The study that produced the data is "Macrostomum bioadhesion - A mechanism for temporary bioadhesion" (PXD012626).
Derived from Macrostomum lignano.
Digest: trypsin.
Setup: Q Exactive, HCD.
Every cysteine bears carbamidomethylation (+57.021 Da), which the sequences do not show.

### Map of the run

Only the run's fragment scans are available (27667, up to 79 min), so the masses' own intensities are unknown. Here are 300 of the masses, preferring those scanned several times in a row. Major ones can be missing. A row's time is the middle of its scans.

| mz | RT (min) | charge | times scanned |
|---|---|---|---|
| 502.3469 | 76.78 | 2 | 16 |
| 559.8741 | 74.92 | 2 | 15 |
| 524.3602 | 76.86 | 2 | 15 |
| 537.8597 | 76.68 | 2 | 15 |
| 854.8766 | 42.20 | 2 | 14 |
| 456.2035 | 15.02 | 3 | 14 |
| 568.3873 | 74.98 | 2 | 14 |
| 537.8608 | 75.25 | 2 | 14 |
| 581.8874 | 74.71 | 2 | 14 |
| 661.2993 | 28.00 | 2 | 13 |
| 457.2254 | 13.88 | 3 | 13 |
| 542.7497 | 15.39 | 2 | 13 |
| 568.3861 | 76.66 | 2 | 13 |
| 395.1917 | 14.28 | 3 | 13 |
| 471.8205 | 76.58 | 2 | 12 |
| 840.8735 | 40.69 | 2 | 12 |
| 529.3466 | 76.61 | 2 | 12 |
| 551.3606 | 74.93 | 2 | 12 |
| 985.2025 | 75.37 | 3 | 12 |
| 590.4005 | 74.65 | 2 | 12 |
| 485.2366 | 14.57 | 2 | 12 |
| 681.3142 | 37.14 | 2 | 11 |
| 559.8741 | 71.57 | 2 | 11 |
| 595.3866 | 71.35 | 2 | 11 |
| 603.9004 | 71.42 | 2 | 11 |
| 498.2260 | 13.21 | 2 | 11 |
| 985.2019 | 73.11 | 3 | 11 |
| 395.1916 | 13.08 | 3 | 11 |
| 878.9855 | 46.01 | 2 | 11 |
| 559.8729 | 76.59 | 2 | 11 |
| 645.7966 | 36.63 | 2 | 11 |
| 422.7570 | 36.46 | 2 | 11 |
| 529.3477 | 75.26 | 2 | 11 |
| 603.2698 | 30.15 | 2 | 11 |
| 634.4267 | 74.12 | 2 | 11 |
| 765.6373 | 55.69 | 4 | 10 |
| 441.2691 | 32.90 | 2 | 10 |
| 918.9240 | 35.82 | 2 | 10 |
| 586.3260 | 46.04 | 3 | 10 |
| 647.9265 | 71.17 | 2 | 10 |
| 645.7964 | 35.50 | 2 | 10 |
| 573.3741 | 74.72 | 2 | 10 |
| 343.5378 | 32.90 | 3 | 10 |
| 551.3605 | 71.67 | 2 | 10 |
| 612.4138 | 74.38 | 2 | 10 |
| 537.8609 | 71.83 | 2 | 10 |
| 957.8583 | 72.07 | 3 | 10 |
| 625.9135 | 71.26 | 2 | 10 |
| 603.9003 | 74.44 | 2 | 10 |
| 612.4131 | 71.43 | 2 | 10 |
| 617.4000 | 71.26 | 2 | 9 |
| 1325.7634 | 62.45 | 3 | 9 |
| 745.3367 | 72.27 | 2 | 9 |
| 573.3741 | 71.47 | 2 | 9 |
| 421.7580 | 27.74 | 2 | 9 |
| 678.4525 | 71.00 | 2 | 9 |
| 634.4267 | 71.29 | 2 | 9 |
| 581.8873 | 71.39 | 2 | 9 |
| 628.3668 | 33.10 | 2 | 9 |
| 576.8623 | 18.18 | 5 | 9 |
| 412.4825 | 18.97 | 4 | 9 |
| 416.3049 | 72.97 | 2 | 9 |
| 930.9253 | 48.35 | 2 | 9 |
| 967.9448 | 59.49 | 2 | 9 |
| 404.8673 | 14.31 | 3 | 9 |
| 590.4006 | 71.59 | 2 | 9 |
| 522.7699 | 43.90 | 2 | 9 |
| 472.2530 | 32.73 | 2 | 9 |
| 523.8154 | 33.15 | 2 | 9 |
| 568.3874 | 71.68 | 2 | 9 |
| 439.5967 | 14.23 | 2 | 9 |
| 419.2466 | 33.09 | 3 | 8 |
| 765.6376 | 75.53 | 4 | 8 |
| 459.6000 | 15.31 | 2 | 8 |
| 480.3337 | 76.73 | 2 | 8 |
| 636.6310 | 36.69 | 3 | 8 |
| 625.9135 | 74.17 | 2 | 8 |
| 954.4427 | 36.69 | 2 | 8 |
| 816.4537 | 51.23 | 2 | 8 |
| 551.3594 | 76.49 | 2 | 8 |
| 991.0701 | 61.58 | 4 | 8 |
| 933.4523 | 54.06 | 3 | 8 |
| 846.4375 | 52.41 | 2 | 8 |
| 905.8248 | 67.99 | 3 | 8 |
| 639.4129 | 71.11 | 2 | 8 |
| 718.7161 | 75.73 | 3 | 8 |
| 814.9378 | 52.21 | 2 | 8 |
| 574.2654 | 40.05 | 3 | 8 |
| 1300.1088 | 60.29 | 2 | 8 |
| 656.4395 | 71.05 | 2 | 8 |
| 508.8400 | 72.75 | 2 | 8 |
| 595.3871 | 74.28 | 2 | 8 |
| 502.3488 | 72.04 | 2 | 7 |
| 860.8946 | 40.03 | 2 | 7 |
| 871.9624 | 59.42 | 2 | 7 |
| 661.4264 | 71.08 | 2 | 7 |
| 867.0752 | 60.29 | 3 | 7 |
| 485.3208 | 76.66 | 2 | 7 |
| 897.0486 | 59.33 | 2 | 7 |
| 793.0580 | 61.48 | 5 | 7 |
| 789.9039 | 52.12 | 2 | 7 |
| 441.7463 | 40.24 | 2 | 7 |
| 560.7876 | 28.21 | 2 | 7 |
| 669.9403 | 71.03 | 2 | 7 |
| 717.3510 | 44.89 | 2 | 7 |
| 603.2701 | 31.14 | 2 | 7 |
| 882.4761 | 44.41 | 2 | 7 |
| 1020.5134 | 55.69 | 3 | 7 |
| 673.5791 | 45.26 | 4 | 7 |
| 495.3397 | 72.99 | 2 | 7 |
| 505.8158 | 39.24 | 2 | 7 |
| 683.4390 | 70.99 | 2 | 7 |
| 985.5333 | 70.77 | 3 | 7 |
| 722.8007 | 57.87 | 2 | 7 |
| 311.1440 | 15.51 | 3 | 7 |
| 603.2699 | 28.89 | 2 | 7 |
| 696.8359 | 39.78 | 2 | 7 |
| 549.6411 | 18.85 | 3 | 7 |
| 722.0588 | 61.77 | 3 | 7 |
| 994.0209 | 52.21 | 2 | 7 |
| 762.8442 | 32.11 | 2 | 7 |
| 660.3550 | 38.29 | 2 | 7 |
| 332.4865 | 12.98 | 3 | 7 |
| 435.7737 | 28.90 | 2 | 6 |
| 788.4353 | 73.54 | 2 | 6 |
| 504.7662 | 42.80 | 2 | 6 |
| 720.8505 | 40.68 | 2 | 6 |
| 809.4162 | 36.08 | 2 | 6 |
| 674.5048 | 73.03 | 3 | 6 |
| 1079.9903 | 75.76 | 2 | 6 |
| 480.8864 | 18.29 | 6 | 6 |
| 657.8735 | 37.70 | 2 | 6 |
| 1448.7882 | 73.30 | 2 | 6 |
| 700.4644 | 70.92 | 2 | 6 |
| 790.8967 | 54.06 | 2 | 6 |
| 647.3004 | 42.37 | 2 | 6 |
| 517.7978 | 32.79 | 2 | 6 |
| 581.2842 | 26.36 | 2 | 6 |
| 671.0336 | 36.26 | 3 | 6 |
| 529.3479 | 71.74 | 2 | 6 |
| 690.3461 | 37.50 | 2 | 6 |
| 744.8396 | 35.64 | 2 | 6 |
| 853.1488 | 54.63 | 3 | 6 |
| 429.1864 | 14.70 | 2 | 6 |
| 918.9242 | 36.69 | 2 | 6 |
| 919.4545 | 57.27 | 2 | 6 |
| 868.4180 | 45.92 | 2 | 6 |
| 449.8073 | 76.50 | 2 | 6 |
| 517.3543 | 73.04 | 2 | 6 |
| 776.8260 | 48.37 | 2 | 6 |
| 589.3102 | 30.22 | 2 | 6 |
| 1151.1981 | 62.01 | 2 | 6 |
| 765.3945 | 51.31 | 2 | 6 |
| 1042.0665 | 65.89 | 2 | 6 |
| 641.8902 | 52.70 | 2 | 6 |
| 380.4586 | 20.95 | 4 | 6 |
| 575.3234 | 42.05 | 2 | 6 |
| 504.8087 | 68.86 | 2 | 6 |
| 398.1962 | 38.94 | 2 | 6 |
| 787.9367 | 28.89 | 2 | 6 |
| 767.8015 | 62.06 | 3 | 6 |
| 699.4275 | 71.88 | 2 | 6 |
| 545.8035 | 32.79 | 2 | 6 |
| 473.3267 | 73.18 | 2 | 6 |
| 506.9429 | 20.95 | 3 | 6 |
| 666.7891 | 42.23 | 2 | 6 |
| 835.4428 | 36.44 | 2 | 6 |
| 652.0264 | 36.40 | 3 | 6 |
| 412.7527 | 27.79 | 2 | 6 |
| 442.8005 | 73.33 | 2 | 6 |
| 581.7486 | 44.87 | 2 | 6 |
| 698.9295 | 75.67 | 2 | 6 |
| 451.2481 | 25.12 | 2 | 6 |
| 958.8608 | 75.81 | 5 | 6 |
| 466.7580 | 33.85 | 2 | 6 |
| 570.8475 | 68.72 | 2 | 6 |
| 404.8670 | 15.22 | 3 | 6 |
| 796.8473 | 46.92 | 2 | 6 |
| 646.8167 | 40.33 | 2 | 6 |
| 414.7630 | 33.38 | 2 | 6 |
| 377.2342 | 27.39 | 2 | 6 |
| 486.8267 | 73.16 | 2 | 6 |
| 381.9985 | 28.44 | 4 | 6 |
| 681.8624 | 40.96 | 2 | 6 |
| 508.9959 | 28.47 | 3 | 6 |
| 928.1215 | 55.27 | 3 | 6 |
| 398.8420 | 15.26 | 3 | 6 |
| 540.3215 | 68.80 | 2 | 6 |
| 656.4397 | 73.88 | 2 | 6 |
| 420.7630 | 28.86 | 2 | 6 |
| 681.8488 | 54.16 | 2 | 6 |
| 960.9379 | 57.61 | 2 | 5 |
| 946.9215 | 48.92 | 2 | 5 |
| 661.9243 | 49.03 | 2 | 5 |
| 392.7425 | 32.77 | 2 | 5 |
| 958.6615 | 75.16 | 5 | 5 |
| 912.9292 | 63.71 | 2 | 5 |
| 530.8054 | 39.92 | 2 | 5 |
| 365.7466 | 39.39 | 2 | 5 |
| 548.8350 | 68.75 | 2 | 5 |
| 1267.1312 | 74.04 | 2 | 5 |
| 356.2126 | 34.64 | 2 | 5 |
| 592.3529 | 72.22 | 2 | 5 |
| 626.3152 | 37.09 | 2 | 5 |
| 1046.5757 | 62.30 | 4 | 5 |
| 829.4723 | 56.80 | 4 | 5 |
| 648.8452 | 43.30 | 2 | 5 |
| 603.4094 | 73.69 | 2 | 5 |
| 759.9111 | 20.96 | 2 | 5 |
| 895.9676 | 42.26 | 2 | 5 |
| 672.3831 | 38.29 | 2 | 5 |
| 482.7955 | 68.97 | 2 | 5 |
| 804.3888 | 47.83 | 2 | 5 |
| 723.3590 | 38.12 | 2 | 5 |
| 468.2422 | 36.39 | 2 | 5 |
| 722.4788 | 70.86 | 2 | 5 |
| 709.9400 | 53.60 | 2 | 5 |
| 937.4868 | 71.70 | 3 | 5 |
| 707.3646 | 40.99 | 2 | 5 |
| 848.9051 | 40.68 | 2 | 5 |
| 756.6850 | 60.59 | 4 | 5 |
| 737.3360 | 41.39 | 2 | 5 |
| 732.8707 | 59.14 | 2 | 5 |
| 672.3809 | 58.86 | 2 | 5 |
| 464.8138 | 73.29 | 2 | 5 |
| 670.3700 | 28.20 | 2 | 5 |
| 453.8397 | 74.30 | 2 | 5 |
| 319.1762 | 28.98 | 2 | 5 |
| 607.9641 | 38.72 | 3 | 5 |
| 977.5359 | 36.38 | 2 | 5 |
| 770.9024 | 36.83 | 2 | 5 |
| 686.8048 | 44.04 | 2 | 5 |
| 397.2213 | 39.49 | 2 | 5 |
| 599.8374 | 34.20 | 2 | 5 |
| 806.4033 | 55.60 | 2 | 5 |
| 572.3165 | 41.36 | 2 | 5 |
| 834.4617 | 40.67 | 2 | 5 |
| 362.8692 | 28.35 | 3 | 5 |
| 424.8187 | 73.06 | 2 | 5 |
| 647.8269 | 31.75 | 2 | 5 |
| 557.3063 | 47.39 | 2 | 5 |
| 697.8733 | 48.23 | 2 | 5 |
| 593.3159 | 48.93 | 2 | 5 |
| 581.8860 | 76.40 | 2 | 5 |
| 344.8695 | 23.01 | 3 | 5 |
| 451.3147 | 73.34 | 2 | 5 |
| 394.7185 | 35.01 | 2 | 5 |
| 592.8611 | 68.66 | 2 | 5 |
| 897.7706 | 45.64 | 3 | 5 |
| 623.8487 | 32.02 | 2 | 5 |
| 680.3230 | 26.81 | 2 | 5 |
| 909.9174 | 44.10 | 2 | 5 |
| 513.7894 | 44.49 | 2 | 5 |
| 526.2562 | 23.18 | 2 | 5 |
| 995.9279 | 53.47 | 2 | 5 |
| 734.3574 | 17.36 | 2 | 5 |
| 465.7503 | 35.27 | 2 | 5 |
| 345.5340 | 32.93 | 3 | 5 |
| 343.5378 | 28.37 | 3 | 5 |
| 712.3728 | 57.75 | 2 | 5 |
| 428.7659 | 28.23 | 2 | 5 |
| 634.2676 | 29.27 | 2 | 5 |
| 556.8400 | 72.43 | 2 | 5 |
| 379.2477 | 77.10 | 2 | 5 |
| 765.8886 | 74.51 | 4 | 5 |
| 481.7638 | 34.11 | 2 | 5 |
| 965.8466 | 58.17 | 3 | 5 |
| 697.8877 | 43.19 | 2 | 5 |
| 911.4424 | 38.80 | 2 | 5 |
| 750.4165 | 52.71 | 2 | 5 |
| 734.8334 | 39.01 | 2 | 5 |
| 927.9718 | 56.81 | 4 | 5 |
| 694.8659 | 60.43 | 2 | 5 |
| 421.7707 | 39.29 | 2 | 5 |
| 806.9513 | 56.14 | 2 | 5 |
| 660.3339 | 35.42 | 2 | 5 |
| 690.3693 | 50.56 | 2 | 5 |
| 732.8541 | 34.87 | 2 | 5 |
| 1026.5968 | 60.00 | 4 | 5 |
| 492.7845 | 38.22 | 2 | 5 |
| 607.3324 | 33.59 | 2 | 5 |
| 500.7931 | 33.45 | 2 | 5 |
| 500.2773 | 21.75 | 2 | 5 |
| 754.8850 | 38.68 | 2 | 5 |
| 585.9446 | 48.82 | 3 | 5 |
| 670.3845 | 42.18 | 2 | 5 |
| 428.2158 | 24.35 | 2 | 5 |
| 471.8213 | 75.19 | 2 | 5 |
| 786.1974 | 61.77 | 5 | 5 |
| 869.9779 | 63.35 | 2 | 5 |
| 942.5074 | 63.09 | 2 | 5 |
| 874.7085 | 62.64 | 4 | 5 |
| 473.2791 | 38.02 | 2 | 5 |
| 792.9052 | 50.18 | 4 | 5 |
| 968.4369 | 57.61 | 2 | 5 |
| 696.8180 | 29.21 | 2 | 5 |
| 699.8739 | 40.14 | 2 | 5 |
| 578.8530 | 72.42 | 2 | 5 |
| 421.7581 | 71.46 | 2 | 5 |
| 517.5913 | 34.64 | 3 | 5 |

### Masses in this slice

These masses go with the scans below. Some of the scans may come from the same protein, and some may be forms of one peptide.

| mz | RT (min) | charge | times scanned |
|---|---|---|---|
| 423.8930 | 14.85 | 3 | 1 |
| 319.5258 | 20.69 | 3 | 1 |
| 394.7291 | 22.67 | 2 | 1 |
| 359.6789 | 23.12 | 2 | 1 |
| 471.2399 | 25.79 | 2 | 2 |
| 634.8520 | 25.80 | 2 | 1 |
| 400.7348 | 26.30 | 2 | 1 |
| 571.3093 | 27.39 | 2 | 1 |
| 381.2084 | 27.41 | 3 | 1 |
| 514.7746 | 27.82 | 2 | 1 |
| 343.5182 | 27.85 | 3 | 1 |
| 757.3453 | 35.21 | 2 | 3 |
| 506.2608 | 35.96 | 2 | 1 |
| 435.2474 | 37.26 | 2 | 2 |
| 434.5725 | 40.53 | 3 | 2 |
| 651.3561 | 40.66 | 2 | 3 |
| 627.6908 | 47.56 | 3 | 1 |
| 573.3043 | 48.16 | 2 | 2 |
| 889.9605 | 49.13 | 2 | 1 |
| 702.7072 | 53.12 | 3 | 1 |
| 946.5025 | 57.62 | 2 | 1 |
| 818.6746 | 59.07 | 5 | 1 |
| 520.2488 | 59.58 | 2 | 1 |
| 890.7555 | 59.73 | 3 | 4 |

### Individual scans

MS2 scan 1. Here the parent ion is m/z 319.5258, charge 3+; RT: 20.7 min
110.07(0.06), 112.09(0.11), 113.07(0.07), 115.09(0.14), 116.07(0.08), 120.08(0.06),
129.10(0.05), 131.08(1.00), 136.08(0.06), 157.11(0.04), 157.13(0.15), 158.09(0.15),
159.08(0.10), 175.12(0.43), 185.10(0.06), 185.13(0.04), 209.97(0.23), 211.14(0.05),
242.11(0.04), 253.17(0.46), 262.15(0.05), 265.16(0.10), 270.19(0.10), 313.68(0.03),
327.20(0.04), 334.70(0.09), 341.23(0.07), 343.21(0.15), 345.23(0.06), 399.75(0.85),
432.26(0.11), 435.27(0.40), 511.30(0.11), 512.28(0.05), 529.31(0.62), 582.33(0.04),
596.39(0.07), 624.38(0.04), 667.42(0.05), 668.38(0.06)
Candidate peptides:
1) SALRPSGLR (0.99)
Protein: Serine hydroxymethyltransferase (BOX15_Mlig000733g5, A0A267DRP5)
Marked peaks: y1 = 175.12, y3 = 345.23, y4 = 432.26, y5 = 529.31, y5^2+ = 265.16, y6^2+ = 343.21, y7^2+ = 399.75, y8^2+ = 435.27, b2 = 159.08, y1-H2O = 157.11, y1-NH3 = 158.09, y2-H2O = 270.19, y5-H2O = 511.30, y5-NH3 = 512.28, y6-NH3 = 668.38, y6-NH3^2+ = 334.70, a2 = 131.08, int. AL-CO = 157.13, int. AL = 185.13, int. PSG = 242.11, int. ALR = 341.23, imm. R-NH3 = 112.09

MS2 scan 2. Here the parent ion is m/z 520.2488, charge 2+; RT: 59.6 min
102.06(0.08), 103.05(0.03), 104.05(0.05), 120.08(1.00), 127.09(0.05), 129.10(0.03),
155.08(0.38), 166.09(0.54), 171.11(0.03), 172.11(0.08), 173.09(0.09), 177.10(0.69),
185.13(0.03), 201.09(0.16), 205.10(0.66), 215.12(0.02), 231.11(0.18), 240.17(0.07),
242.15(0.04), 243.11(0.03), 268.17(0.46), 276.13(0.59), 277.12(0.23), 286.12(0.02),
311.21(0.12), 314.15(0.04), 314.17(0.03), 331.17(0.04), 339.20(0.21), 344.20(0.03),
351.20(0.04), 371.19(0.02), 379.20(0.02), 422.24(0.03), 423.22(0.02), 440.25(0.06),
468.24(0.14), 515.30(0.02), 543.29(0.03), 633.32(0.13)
Candidate peptides:
1) GFAMPGLAEF (0.30)
Protein: Serine hydroxymethyltransferase (BOX15_Mlig000733g5, A0A267DRP5), if the peptide is right
Marked peaks: y1 = 166.09, y6 = 633.32, b2 = 205.10, b3 = 276.13, y2-H2O = 277.12, a2 = 177.10, int. PG-CO = 127.09, int. PG = 155.08, int. GL = 171.11, int. AE-CO = 173.09, int. LA = 185.13, int. AE = 201.09, int. GLA = 242.15, int. PGL = 268.17, int. MPG = 286.12, int. LAE = 314.17, int. PGLA = 339.20, int. GLAE = 371.19, int. PGLAE = 468.24, imm. E = 102.06, imm. M = 104.05, imm. F = 120.08

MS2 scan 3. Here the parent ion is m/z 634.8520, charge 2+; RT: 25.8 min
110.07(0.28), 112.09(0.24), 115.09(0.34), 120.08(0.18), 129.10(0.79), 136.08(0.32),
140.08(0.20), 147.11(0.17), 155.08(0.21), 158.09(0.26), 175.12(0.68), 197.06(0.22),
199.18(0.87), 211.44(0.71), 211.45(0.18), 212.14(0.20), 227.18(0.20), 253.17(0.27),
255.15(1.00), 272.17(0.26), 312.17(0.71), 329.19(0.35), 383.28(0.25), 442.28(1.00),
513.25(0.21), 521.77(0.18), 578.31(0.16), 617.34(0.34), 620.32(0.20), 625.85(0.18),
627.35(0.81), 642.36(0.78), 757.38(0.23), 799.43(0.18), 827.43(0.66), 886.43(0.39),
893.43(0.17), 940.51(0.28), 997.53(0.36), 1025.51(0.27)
Candidate peptides:
1) LLREDAELGPR (0.99)
Protein: Serine hydroxymethyltransferase (BOX15_Mlig000733g5, A0A267DRP5)
Marked peaks: y1 = 175.12, y2 = 272.17, y3 = 329.19, y4 = 442.28, y6 = 642.36, y7 = 757.38, y8 = 886.43, y9^2+ = 521.77, y10^2+ = 578.31, b2 = 227.18, b3 = 383.28, b5 = 627.35, b7 = 827.43, b8 = 940.51, b9 = 997.53, y1-NH3 = 158.09, y2-NH3 = 255.15, y3-NH3 = 312.17, y9-NH3 = 1025.51, y9-NH3^2+ = 513.25, a2 = 199.18, a7 = 799.43, prec-H2O^2+ = 625.85, int. GP = 155.08, imm. R-NH3 = 112.09

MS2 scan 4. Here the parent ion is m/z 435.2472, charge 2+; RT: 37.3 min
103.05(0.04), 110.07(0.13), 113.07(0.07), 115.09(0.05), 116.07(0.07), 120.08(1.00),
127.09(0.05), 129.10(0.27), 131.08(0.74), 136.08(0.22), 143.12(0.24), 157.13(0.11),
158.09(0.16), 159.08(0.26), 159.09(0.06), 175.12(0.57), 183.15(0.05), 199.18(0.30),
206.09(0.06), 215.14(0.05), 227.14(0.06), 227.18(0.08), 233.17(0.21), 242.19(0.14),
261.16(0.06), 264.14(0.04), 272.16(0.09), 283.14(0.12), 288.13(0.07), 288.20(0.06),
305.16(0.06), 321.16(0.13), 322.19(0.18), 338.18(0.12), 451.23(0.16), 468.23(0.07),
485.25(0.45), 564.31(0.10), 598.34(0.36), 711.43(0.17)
Candidate peptides:
1) SALIFYR (0.99)
Protein: Serine hydroxymethyltransferase (BOX15_Mlig000733g5, A0A267DRP5)
Marked peaks: y1 = 175.12, y2 = 338.18, y3 = 485.25, y4 = 598.34, y5 = 711.43, b2 = 159.08, b3 = 272.16, y1-NH3 = 158.09, y2-NH3 = 321.16, y3-NH3 = 468.23, a2 = 131.08, int. LI-CO = 199.18, int. LI = 227.18, int. IF-CO = 233.17, int. IF = 261.16, imm. F = 120.08, imm. Y = 136.08

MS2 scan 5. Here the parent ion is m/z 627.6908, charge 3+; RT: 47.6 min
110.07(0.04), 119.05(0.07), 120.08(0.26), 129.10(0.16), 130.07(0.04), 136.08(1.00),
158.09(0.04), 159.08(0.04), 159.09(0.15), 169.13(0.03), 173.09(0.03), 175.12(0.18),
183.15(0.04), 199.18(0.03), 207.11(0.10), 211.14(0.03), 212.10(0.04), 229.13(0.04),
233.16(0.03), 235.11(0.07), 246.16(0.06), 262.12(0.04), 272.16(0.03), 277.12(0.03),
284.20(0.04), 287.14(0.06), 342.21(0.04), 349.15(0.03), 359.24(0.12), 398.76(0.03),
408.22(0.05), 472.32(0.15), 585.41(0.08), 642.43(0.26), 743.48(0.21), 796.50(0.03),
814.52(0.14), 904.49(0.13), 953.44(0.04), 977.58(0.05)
Candidate peptides:
1) VGLKNYASAYATGLLLAR (0.99)
Protein: Large ribosomal subunit protein uL18 (A0A1I8HZ64)
Marked peaks: y1 = 175.12, y2 = 246.16, y3 = 359.24, y4 = 472.32, y5 = 585.41, y6 = 642.43, y7 = 743.48, y8 = 814.52, y9 = 977.58, b9 = 904.49, y1-NH3 = 158.09, y2-NH3 = 229.13, y3-NH3 = 342.21, y8-H2O = 796.50, y8-H2O^2+ = 398.76, b8-H2O^2+ = 408.22, a2 = 129.10, int. AS = 159.08, int. AT = 173.09, int. YA-CO = 207.11, int. YA = 235.11, int. TGL = 272.16, int. GLL = 284.20, int. NYA = 349.15, imm. Y = 136.08

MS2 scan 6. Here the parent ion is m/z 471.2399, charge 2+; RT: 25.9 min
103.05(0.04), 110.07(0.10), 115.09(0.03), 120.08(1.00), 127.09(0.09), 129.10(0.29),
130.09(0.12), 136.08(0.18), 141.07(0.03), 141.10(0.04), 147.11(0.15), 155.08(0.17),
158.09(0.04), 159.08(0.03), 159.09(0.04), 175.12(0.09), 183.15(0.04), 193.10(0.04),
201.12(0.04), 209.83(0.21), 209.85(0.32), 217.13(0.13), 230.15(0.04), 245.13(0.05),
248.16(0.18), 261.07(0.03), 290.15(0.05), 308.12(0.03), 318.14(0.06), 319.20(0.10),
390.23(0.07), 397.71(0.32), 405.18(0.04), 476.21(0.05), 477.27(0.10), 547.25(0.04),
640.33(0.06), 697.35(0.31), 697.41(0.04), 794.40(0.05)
Candidate peptides:
1) FPGYSAATK (0.99)
Protein: Large ribosomal subunit protein uL18 (A0A1I8HZ64)
Marked peaks: y1 = 147.11, y2 = 248.16, y3 = 319.20, y4 = 390.23, y5 = 477.27, y6 = 640.33, y7 = 697.35, y8 = 794.40, y8^2+ = 397.71, b2 = 245.13, y1-H2O = 129.10, y1-NH3 = 130.09, y2-H2O = 230.15, a2 = 217.13, int. PG-CO = 127.09, int. SA-H2O = 141.07, int. PG = 155.08, int. SA = 159.08, int. GYS = 308.12, int. PGY = 318.14, int. PGYS = 405.18, int. PGYSA = 476.21, int. PGYSAA = 547.25, imm. F = 120.08, imm. Y = 136.08

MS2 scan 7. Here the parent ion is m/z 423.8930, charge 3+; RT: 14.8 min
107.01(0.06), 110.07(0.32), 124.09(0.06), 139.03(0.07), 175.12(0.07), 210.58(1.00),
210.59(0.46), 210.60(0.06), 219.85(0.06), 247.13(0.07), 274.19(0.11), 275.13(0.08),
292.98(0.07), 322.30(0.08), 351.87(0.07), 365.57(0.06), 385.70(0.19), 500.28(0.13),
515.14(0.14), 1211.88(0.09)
Candidate peptides: unidentified

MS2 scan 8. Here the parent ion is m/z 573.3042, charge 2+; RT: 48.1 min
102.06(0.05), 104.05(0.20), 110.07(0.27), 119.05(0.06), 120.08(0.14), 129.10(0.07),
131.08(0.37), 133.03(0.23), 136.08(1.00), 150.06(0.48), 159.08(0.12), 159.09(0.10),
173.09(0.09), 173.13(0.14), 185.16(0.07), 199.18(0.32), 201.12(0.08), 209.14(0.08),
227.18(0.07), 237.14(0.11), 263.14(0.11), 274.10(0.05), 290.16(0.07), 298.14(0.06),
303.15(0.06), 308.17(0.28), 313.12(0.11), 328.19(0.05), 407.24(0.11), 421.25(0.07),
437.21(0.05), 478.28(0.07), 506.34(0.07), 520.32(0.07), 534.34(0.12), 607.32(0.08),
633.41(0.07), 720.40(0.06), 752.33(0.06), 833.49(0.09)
Candidate peptides:
1) ILGLHVAEYM (0.98)
Protein: Large ribosomal subunit protein uL18 (A0A1I8HZ64)
Marked peaks: y1 = 150.06, y2 = 313.12, b2 = 227.18, b5 = 534.34, b6 = 633.41, b8 = 833.49, a2 = 199.18, a5 = 506.34, int. HV-CO = 209.14, int. HV = 237.14, int. GLH = 308.17, int. GLHV = 407.24, int. LGLH = 421.25, int. HVAE = 437.21, imm. E = 102.06, imm. M = 104.05, imm. H = 110.07, imm. Y = 136.08

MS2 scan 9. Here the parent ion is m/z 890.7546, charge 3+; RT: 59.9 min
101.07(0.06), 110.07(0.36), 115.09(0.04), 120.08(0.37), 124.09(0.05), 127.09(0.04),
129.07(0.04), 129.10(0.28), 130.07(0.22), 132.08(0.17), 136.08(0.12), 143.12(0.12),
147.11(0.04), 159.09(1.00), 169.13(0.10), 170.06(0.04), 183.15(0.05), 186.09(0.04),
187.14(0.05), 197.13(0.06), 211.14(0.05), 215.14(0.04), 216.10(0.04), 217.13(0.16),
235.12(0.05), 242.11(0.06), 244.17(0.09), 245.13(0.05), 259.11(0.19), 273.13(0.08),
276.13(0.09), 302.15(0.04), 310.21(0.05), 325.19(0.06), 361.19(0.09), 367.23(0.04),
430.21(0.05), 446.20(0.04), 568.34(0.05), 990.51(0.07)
Candidate peptides: unassigned

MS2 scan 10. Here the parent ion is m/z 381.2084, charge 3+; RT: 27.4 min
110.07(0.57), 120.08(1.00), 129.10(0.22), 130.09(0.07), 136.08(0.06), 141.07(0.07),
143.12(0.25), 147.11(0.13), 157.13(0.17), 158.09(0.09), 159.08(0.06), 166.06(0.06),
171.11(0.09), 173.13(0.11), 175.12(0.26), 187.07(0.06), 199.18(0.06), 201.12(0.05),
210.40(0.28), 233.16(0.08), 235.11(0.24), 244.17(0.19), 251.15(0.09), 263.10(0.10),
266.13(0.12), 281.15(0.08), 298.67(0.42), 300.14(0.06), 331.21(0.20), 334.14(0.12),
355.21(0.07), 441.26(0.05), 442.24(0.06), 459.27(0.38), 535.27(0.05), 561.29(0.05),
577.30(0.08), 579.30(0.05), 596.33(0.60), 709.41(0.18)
Candidate peptides:
1) VADFIHQGVR (0.99)
Protein: Serine hydroxymethyltransferase (BOX15_Mlig000733g5, A0A267DRP5)
Marked peaks: y1 = 175.12, y3 = 331.21, y4 = 459.27, y5 = 596.33, y5^2+ = 298.67, y6 = 709.41, y6^2+ = 355.21, b2 = 171.11, y1-NH3 = 158.09, y4-H2O = 441.26, y4-NH3 = 442.24, y5-NH3 = 579.30, a2 = 143.12, int. AD-CO = 159.08, int. AD = 187.07, int. DF-CO = 235.11, int. IH = 251.15, int. DF = 263.10, int. HQ = 266.13, int. ADF = 334.14, imm. H = 110.07, imm. F = 120.08

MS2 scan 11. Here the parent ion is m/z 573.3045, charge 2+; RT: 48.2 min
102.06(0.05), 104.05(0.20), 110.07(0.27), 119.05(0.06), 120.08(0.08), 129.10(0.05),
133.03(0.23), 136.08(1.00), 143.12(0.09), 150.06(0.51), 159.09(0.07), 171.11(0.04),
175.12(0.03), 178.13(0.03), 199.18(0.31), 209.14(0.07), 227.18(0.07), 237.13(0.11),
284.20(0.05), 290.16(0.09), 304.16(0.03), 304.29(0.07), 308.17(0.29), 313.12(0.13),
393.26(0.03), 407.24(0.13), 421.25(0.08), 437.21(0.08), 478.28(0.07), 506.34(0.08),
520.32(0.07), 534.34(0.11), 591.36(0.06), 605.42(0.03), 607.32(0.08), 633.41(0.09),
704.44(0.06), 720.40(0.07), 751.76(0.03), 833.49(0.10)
Same precursor as scan 8 and at about the same time. The peaks in common include scan 8's b2, b5, b6, b8, y1 and y2.
Candidate peptides:
1) ILGLHVAEYM (0.98)
Protein: Large ribosomal subunit protein uL18 (A0A1I8HZ64)
Marked peaks: y1 = 150.06, y2 = 313.12, b2 = 227.18, b3 = 284.20, b5 = 534.34, b6 = 633.41, b7 = 704.44, b8 = 833.49, a2 = 199.18, a5 = 506.34, a6 = 605.42, int. LG-CO = 143.12, int. LG = 171.11, int. HV-CO = 209.14, int. HV = 237.13, int. GLH = 308.17, int. GLHV = 407.24, int. LGLH = 421.25, int. HVAE = 437.21, imm. E = 102.06, imm. M = 104.05, imm. H = 110.07, imm. Y = 136.08

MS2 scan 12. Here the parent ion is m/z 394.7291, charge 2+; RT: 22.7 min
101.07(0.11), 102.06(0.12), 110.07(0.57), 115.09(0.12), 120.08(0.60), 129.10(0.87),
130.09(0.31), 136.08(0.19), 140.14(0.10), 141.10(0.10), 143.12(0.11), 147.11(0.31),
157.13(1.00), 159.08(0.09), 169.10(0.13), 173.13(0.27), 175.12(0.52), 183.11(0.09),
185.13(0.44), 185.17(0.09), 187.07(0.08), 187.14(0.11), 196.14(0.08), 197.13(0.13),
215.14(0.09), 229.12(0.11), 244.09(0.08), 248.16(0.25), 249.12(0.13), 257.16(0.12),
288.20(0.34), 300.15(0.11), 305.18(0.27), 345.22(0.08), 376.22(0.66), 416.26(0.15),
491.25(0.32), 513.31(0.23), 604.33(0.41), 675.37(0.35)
Candidate peptides:
1) LAIDAGTK (0.99)
Protein: Serine hydroxymethyltransferase (BOX15_Mlig000733g5, A0A267DRP5)
Marked peaks: y1 = 147.11, y2 = 248.16, y3 = 305.18, y4 = 376.22, y5 = 491.25, y6 = 604.33, y7 = 675.37, b2 = 185.13, y1-H2O = 129.10, y1-NH3 = 130.09, a2 = 157.13, int. GT = 159.08, int. DA = 187.07, int. ID = 229.12, int. DAG = 244.09, int. AID = 300.15

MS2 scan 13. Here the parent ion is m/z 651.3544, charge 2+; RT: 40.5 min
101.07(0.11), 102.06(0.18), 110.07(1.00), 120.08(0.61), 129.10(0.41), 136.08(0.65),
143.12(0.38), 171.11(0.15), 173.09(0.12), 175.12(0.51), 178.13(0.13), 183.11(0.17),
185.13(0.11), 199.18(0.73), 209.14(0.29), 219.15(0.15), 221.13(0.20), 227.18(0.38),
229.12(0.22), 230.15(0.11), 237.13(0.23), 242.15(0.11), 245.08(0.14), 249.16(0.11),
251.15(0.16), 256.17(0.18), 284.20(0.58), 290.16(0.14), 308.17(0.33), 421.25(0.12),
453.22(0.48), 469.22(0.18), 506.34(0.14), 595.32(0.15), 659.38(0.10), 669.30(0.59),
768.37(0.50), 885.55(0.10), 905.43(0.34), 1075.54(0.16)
Compared with scan 11, the neutral mass is about 156.10 Da heavier. The peaks in common include scan 11's b2 and b3. Shifted by that mass: that scan's y2 to 469.22 (y3 here).
Candidate peptides:
1) ILGLHVAEYMR (0.99)
Protein: Large ribosomal subunit protein uL18 (A0A1I8HZ64)
Marked peaks: y1 = 175.12, y3 = 469.22, y5 = 669.30, y6 = 768.37, y7 = 905.43, y7^2+ = 453.22, y9 = 1075.54, b2 = 227.18, b3 = 284.20, a2 = 199.18, int. LG-CO = 143.12, int. LG = 171.11, int. HV-CO = 209.14, int. HV = 237.13, int. LH = 251.15, int. GLH = 308.17, int. LGLH = 421.25, imm. E = 102.06, imm. H = 110.07, imm. Y = 136.08

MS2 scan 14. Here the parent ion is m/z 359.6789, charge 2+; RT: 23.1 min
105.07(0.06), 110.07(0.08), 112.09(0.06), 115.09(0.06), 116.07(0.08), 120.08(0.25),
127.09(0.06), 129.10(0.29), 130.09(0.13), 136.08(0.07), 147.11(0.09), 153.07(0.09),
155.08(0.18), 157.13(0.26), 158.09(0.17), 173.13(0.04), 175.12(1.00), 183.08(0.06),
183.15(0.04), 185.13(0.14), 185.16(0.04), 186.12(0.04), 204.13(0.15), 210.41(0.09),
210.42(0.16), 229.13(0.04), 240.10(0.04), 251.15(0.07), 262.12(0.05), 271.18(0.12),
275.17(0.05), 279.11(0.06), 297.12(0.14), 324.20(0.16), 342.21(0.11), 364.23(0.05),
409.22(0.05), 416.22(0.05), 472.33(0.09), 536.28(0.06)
Candidate peptides:
1) [-17.0265]-QANFAGK (0.99)
Protein: ACB domain-containing protein (A0A1I8FFH1)
Marked peaks: y1 = 147.11, y2 = 204.13, y3 = 275.17, y5 = 536.28, b2 = 183.08, b3 = 297.12, y1-H2O = 129.10, y1-NH3 = 130.09, y2-H2O = 186.12, b3-H2O = 279.11, a2 = 155.08, imm. F = 120.08

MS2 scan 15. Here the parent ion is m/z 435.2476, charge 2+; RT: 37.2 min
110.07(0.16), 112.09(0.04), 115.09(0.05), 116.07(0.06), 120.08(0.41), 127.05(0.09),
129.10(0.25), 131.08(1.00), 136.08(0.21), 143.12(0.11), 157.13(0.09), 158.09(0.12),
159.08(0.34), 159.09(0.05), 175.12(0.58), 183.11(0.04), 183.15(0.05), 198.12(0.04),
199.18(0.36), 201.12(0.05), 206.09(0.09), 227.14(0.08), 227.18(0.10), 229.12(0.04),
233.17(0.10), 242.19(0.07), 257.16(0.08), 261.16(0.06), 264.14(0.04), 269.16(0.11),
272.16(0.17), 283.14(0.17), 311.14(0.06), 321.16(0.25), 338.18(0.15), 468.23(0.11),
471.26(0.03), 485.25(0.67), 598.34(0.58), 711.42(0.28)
The same precursor as scan 4 and at about the same time. Recurring here: that scan's b2, b3, y1, y2, y3, y4 and y5.
Candidate peptides:
1) SALIFYR (0.95)
Protein: Serine hydroxymethyltransferase (BOX15_Mlig000733g5, A0A267DRP5)
Marked peaks: y1 = 175.12, y2 = 338.18, y3 = 485.25, y4 = 598.34, y5 = 711.42, b2 = 159.08, b3 = 272.16, y1-NH3 = 158.09, y2-NH3 = 321.16, y3-NH3 = 468.23, a2 = 131.08, int. LI-CO = 199.18, int. LI = 227.18, int. IF-CO = 233.17, int. IF = 261.16, int. FY-CO = 283.14, int. FY = 311.14, imm. R-NH3 = 112.09, imm. F = 120.08, imm. Y = 136.08

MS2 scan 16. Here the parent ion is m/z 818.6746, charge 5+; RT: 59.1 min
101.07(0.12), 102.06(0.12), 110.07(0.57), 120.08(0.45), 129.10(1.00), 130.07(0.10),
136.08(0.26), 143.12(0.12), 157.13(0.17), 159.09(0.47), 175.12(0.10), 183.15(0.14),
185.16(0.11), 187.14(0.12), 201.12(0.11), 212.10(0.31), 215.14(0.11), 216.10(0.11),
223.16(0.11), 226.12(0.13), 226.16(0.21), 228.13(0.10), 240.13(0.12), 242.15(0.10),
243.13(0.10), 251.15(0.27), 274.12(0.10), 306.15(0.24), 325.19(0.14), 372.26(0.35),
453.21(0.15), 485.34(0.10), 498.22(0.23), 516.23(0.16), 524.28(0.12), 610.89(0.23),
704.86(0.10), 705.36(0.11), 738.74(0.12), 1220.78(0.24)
Candidate peptides: unassigned

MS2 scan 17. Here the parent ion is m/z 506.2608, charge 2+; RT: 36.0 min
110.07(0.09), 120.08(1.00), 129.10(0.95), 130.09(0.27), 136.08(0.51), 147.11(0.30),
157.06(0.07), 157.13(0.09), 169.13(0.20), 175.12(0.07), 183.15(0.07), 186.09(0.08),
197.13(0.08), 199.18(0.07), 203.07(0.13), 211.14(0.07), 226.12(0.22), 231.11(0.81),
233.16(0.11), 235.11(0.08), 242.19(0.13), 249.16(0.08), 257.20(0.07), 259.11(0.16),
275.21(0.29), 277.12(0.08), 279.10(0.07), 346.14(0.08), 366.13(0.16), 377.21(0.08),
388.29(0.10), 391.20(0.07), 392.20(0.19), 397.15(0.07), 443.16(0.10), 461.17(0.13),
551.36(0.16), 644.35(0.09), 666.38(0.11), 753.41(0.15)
Candidate peptides:
1) [-17.0265]-QFSDYLKK (0.99)
Protein: Large ribosomal subunit protein uL18 (A0A1I8HZ64)
Marked peaks: y1 = 147.11, y2 = 275.21, y3 = 388.29, y4 = 551.36, y5 = 666.38, y6 = 753.41, y6^2+ = 377.21, b2 = 259.11, b3 = 346.14, b4 = 461.17, y1-H2O = 129.10, y1-NH3 = 130.09, y2-H2O = 257.20, b4-H2O = 443.16, a2 = 231.11, int. SD = 203.07, int. FS = 235.11, int. LK = 242.19, int. DY = 279.10, int. SDY = 366.13, imm. F = 120.08, imm. Y = 136.08

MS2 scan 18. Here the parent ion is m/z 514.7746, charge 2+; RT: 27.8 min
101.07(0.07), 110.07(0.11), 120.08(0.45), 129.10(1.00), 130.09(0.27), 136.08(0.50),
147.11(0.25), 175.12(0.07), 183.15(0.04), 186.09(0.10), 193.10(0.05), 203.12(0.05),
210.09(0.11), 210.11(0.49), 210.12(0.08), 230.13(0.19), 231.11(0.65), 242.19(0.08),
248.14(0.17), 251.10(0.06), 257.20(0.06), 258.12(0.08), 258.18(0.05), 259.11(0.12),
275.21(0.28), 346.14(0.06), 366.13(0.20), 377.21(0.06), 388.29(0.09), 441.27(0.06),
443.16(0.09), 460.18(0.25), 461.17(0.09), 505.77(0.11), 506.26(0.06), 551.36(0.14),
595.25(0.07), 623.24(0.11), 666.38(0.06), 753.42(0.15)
Relative to scan 17, the neutral mass is about 17.03 Da heavier. The peaks in common include that scan's y1, y2, y3, y4, y5, y6 and y6^2+.
Candidate peptides:
1) QFSDYLKK (0.99)
Protein: Large ribosomal subunit protein uL18 (A0A1I8HZ64)
Marked peaks: y1 = 147.11, y2 = 275.21, y3 = 388.29, y4 = 551.36, y5 = 666.38, y6 = 753.42, y6^2+ = 377.21, y1-H2O = 129.10, y1-NH3 = 130.09, y2-H2O = 257.20, y2-NH3 = 258.18, b2-H2O = 258.12, b2-NH3 = 259.11, b3-NH3 = 346.14, b4-H2O = 460.18, b4-NH3 = 461.17, b5-H2O = 623.24, a1 = 101.07, a2 = 248.14, prec-H2O^2+ = 505.77, prec-NH3^2+ = 506.26, int. LK = 242.19, int. SDY = 366.13, imm. F = 120.08, imm. Y = 136.08

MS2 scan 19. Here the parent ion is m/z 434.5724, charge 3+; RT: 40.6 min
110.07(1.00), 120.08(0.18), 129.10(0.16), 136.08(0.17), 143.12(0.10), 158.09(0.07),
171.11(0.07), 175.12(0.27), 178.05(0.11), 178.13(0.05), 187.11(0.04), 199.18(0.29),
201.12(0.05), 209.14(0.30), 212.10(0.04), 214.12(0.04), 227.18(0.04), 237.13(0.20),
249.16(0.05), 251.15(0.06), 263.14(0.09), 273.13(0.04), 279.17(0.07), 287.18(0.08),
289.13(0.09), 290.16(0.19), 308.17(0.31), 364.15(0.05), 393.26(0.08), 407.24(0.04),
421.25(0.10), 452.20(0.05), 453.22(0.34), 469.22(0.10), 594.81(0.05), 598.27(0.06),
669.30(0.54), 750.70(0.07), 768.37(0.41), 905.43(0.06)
Same neutral mass as scan 13, in a different charge state and at about the same time. The peaks in common include that scan's b2, y1, y3, y5, y6, y7 and y7^2+.
Candidate peptides:
1) ILGLHVAEYMR (0.99)
Protein: Large ribosomal subunit protein uL18 (A0A1I8HZ64)
Marked peaks: y1 = 175.12, y3 = 469.22, y4 = 598.27, y5 = 669.30, y6 = 768.37, y7 = 905.43, y7^2+ = 453.22, y10^2+ = 594.81, b2 = 227.18, y1-NH3 = 158.09, y2-NH3 = 289.13, y3-NH3 = 452.20, a2 = 199.18, int. LG-CO = 143.12, int. LG = 171.11, int. HV-CO = 209.14, int. HV = 237.13, int. LH = 251.15, int. GLH = 308.17, int. AEY = 364.15, int. GLHV = 407.24, int. LGLH = 421.25, imm. H = 110.07, imm. Y = 136.08

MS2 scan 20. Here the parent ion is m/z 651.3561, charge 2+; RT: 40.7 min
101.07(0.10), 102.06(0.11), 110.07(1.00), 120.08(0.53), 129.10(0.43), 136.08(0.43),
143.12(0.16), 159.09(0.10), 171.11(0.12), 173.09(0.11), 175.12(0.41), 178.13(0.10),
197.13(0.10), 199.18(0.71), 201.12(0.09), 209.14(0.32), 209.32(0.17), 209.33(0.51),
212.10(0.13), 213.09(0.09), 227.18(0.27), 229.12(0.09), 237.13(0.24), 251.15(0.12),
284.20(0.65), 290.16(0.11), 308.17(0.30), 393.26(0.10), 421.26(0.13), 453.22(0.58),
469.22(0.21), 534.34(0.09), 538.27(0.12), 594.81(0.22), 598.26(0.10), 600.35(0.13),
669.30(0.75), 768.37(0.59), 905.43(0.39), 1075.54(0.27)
The same neutral mass as scan 19, at another charge and at about the same time. The peaks in common include scan 19's y1, y3, y4, y5, y6, y7, y7^2+ and y10^2+.
Candidate peptides:
1) ILGLHVAEYMR (0.99)
Protein: Large ribosomal subunit protein uL18 (A0A1I8HZ64)
Marked peaks: y1 = 175.12, y3 = 469.22, y4 = 598.26, y5 = 669.30, y6 = 768.37, y7 = 905.43, y7^2+ = 453.22, y9 = 1075.54, y9^2+ = 538.27, y10^2+ = 594.81, b2 = 227.18, b3 = 284.20, b5 = 534.34, a2 = 199.18, int. LG-CO = 143.12, int. LG = 171.11, int. HV-CO = 209.14, int. HV = 237.13, int. LH = 251.15, int. GLH = 308.17, int. LGLH = 421.26, imm. E = 102.06, imm. H = 110.07, imm. Y = 136.08

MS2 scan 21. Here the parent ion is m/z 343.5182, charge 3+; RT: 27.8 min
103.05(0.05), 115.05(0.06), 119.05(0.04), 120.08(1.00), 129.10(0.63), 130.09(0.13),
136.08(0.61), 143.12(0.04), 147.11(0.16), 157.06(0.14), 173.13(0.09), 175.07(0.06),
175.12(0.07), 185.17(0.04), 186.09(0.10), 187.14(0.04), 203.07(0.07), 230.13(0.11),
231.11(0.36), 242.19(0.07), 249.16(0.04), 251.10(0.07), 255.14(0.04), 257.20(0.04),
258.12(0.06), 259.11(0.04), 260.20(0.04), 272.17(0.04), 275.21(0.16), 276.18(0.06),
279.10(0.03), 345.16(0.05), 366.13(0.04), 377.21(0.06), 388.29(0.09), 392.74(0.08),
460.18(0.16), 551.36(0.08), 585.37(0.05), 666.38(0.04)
The same neutral mass as scan 18, at another charge and at about the same time. The peaks in common include that scan's y1, y2, y3, y4, y5 and y6^2+.
Candidate peptides:
1) QFSDYLKK (0.99)
Protein: Large ribosomal subunit protein uL18 (A0A1I8HZ64)
Marked peaks: y1 = 147.11, y2 = 275.21, y3 = 388.29, y4 = 551.36, y4^2+ = 276.18, y5 = 666.38, y6^2+ = 377.21, y1-H2O = 129.10, y1-NH3 = 130.09, y2-H2O = 257.20, b2-H2O = 258.12, b2-NH3 = 259.11, b3-H2O = 345.16, b4-H2O = 460.18, int. SD-CO = 175.07, int. SD = 203.07, int. LK = 242.19, int. DY-CO = 251.10, int. DY = 279.10, int. SDY = 366.13, imm. F = 120.08, imm. Y = 136.08

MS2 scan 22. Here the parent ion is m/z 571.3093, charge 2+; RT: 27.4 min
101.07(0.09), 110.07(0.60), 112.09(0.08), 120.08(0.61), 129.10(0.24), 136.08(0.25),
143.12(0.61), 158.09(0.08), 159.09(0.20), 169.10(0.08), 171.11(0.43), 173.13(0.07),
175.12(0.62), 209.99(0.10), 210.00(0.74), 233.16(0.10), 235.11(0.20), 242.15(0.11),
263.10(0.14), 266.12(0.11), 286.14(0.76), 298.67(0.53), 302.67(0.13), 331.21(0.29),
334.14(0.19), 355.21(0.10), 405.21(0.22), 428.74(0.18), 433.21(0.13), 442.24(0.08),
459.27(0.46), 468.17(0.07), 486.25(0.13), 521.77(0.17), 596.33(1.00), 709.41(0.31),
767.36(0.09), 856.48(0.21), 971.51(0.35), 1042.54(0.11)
Same neutral mass as scan 10, at another charge and at about the same time. The peaks in common include scan 10's b2, y1, y3, y4, y5, y5^2+, y6 and y6^2+.
Candidate peptides:
1) VADFIHQGVR (0.99)
Protein: Serine hydroxymethyltransferase (BOX15_Mlig000733g5, A0A267DRP5)
Marked peaks: y1 = 175.12, y3 = 331.21, y4 = 459.27, y5 = 596.33, y5^2+ = 298.67, y6 = 709.41, y6^2+ = 355.21, y7 = 856.48, y7^2+ = 428.74, y8 = 971.51, y8^2+ = 486.25, y9 = 1042.54, y9^2+ = 521.77, b2 = 171.11, b3 = 286.14, b4 = 433.21, y1-NH3 = 158.09, y4-NH3 = 442.24, a2 = 143.12, a4 = 405.21, int. DF-CO = 235.11, int. DF = 263.10, int. HQ = 266.12, int. ADF = 334.14, imm. Q = 101.07, imm. H = 110.07, imm. R-NH3 = 112.09, imm. F = 120.08

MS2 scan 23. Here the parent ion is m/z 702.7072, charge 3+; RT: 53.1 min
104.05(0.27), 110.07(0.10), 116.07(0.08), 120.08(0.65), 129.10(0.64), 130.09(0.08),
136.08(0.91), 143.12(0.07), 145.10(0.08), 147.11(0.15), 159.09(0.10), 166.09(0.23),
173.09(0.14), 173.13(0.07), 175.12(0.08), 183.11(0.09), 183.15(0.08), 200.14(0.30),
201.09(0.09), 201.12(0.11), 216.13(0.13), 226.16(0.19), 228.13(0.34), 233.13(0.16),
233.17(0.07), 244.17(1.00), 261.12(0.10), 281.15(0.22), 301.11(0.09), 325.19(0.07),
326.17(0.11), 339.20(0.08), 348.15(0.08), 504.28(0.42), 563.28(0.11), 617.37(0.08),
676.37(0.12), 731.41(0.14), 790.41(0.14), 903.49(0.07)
Candidate peptides:
1) SKAEFINIMNNLNLPYPK (0.99)
Protein: Persulfide dioxygenase ETHE1, mitochondrial (BOX15_Mlig008923g3, A0A267DJB1)
Marked peaks: y1 = 147.11, y2 = 244.17, y4 = 504.28, y5 = 617.37, y6 = 731.41, b2 = 216.13, b5 = 563.28, b6 = 676.37, b7 = 790.41, b8 = 903.49, y1-H2O = 129.10, y1-NH3 = 130.09, y2-H2O = 226.16, int. AE-CO = 173.09, int. KA = 200.14, int. AE = 201.09, int. IN = 228.13, int. PY-CO = 233.13, int. PY = 261.12, int. NLP = 325.19, int. AEF = 348.15, imm. M = 104.05, imm. F = 120.08, imm. Y = 136.08

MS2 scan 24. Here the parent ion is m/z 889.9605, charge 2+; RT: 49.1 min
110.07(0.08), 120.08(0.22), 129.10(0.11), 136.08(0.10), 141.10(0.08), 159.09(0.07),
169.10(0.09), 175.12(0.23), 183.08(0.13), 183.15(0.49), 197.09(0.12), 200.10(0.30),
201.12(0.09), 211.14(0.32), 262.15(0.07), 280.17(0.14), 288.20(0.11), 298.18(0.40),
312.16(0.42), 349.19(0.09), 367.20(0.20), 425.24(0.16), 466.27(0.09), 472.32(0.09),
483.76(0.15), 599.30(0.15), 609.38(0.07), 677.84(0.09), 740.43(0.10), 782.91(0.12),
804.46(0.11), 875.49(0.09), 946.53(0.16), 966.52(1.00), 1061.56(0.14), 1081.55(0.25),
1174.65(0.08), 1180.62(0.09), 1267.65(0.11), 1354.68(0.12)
Candidate peptides:
1) [+42.0106]-TAPLSSVDPEMHAILR (0.99)
Protein: Serine hydroxymethyltransferase (BOX15_Mlig000733g5, A0A267DRP5)
Marked peaks: y1 = 175.12, y2 = 288.20, y4 = 472.32, y5 = 609.38, y6 = 740.43, y8 = 966.52, y8^2+ = 483.76, y9 = 1081.55, y10 = 1180.62, y11 = 1267.65, y12 = 1354.68, y12^2+ = 677.84, y14^2+ = 782.91, b3 = 312.16, b4 = 425.24, b6 = 599.30, b2-H2O = 197.09, int. AP-CO = 141.10, int. AP = 169.10, int. PL-CO = 183.15, int. LS = 201.12, int. PL = 211.14, int. PLS-H2O = 280.17, int. PLS = 298.18, imm. H = 110.07

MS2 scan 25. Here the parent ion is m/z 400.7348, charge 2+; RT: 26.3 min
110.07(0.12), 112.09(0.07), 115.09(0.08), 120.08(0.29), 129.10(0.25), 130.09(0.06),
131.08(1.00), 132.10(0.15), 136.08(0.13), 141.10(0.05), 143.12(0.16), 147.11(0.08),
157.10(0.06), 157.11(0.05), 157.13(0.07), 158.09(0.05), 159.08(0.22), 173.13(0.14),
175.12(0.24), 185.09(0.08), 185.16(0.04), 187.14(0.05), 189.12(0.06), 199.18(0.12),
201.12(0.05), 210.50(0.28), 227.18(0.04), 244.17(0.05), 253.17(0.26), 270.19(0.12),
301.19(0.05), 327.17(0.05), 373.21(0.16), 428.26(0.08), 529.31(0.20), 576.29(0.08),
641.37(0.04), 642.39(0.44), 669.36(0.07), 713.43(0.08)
Against scan 1, this peptide measures about 156.10 Da lighter. The peaks in common include that scan's b2. Shifted by that mass: that scan's y3 to 189.12 (y2 here), y5 to 373.21 (y4 here).
Candidate peptides:
1) SALRPSGL (0.99)
Protein: Serine hydroxymethyltransferase (BOX15_Mlig000733g5, A0A267DRP5)
Marked peaks: y1 = 132.10, y2 = 189.12, y4 = 373.21, y5 = 529.31, y6 = 642.39, y7 = 713.43, b2 = 159.08, b4 = 428.26, b7 = 669.36, a2 = 131.08, a3 = 244.17, a7 = 641.37, int. PS-CO = 157.10, int. PS = 185.09, int. LR = 270.19, imm. R-NH3 = 112.09

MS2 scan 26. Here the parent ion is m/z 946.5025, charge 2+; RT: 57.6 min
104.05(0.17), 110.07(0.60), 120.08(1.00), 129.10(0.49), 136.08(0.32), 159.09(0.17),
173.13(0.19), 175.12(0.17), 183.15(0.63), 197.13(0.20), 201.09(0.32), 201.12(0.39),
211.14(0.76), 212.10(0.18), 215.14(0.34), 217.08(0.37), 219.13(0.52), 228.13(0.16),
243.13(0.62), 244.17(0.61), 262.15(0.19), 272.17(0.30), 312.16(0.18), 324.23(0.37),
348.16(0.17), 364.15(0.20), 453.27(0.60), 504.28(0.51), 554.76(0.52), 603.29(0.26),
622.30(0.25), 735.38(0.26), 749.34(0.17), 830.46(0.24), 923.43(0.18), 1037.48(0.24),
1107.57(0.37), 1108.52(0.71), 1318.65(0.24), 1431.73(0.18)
Candidate peptides:
1) TLKAWRVGDDLVEFSR (0.20)
2) AEFIN[+0.9840]IMNNLNLPYPK (0.15)
3) AEFINIMNNLNLPYPK at M+1 (0.10)
4) AEFINIMN[+0.9840]NLNLPYPK (0.10)
Marked peaks under the best match: y1 = 175.12, y2 = 262.15, y9 = 1037.48, b2 = 215.14, b2-H2O = 197.13, imm. F = 120.08, imm. W = 159.09

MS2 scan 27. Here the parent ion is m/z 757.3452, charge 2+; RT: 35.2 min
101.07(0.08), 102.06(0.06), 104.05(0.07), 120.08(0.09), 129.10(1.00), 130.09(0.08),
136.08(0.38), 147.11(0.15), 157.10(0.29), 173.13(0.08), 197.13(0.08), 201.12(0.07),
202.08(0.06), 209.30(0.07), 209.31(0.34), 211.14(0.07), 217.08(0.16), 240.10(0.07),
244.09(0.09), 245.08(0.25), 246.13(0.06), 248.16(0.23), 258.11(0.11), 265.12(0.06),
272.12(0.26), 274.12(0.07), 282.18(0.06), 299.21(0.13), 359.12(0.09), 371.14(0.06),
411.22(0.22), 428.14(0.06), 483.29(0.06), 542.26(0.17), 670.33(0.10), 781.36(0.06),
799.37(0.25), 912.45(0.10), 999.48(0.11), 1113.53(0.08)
Candidate peptides:
1) GVDENSIEQMYTK (0.99)
Protein: Large ribosomal subunit protein uL18 (A0A1I8HZ64)
Marked peaks: y1 = 147.11, y2 = 248.16, y3 = 411.22, y4 = 542.26, y5 = 670.33, y6 = 799.37, y7 = 912.45, y8 = 999.48, y9 = 1113.53, b2 = 157.10, b3 = 272.12, y1-NH3 = 130.09, y6-H2O = 781.36, a2 = 129.10, int. SI-CO = 173.13, int. SI = 201.12, int. NS = 202.08, int. DE-CO = 217.08, int. EQ-H2O = 240.10, int. EN = 244.09, int. DE = 245.08, int. EQ = 258.11, int. YT = 265.12, int. DEN = 359.12, imm. Q = 101.07, imm. E = 102.06, imm. M = 104.05, imm. Y = 136.08

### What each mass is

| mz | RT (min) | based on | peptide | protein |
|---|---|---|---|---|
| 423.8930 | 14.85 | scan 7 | unlabelled | - |
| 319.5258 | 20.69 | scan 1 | SALRPSGLR | Serine hydroxymethyltransferase (A0A267DRP5) |
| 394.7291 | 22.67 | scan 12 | LAIDAGTK | Serine hydroxymethyltransferase (A0A267DRP5) |
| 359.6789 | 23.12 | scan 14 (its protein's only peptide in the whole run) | [-17.0265]-QANFAGK | ACB domain-containing protein (A0A1I8FFH1) (rests on one peptide) |
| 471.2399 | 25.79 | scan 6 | FPGYSAATK | Large ribosomal subunit protein uL18 (A0A1I8HZ64) |
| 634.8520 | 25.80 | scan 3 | LLREDAELGPR | Serine hydroxymethyltransferase (A0A267DRP5) |
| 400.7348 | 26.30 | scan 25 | SALRPSGL | Serine hydroxymethyltransferase (A0A267DRP5) |
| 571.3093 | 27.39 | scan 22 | VADFIHQGVR | Serine hydroxymethyltransferase (A0A267DRP5) |
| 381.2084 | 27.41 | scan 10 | VADFIHQGVR | Serine hydroxymethyltransferase (A0A267DRP5) |
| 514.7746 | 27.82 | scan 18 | QFSDYLKK | Large ribosomal subunit protein uL18 (A0A1I8HZ64) |
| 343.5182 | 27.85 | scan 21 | QFSDYLKK | Large ribosomal subunit protein uL18 (A0A1I8HZ64) |
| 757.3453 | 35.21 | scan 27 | GVDENSIEQMYTK | Large ribosomal subunit protein uL18 (A0A1I8HZ64) |
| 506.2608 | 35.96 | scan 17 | [-17.0265]-QFSDYLKK | Large ribosomal subunit protein uL18 (A0A1I8HZ64) |
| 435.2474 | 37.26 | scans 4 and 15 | SALIFYR | Serine hydroxymethyltransferase (A0A267DRP5) |
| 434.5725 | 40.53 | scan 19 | ILGLHVAEYMR | Large ribosomal subunit protein uL18 (A0A1I8HZ64) |
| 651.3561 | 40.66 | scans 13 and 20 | ILGLHVAEYMR | Large ribosomal subunit protein uL18 (A0A1I8HZ64) |
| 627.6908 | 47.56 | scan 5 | VGLKNYASAYATGLLLAR | Large ribosomal subunit protein uL18 (A0A1I8HZ64) |
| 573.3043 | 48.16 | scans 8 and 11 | ILGLHVAEYM | Large ribosomal subunit protein uL18 (A0A1I8HZ64) |
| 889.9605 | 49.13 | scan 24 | [+42.0106]-TAPLSSVDPEMHAILR | Serine hydroxymethyltransferase (A0A267DRP5) |
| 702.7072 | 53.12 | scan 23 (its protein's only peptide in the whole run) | SKAEFINIMNNLNLPYPK | Persulfide dioxygenase ETHE1, mitochondrial (A0A267DJB1) (rests on one peptide) |
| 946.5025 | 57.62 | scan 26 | TLKAWRVGDDLVEFSR (only a guess) | - |
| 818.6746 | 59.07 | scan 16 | unlabelled | - |
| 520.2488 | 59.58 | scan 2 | GFAMPGLAEF (only a guess) | Serine hydroxymethyltransferase (A0A267DRP5), if the peptide is right |
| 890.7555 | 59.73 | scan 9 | unlabelled | - |

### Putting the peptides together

- Scans 1, 3, 4, 10, 12, 15, 22, 24 and 25: 7 peptides of Serine hydroxymethyltransferase (BOX15_Mlig000733g5, A0A267DRP5). These scans cover residues 25-40, 266-272, 393-401, 420-437 and 450-460 of its 483 residues. Scan 2 may belong here too.
- Scans 5, 6, 8, 11, 13, 17, 18, 19, 20, 21 and 27: 6 peptides of Large ribosomal subunit protein uL18 (A0A1I8HZ64). These scans cover residues 90-107, 180-188, 199-209 and 222-242 of its 311 residues.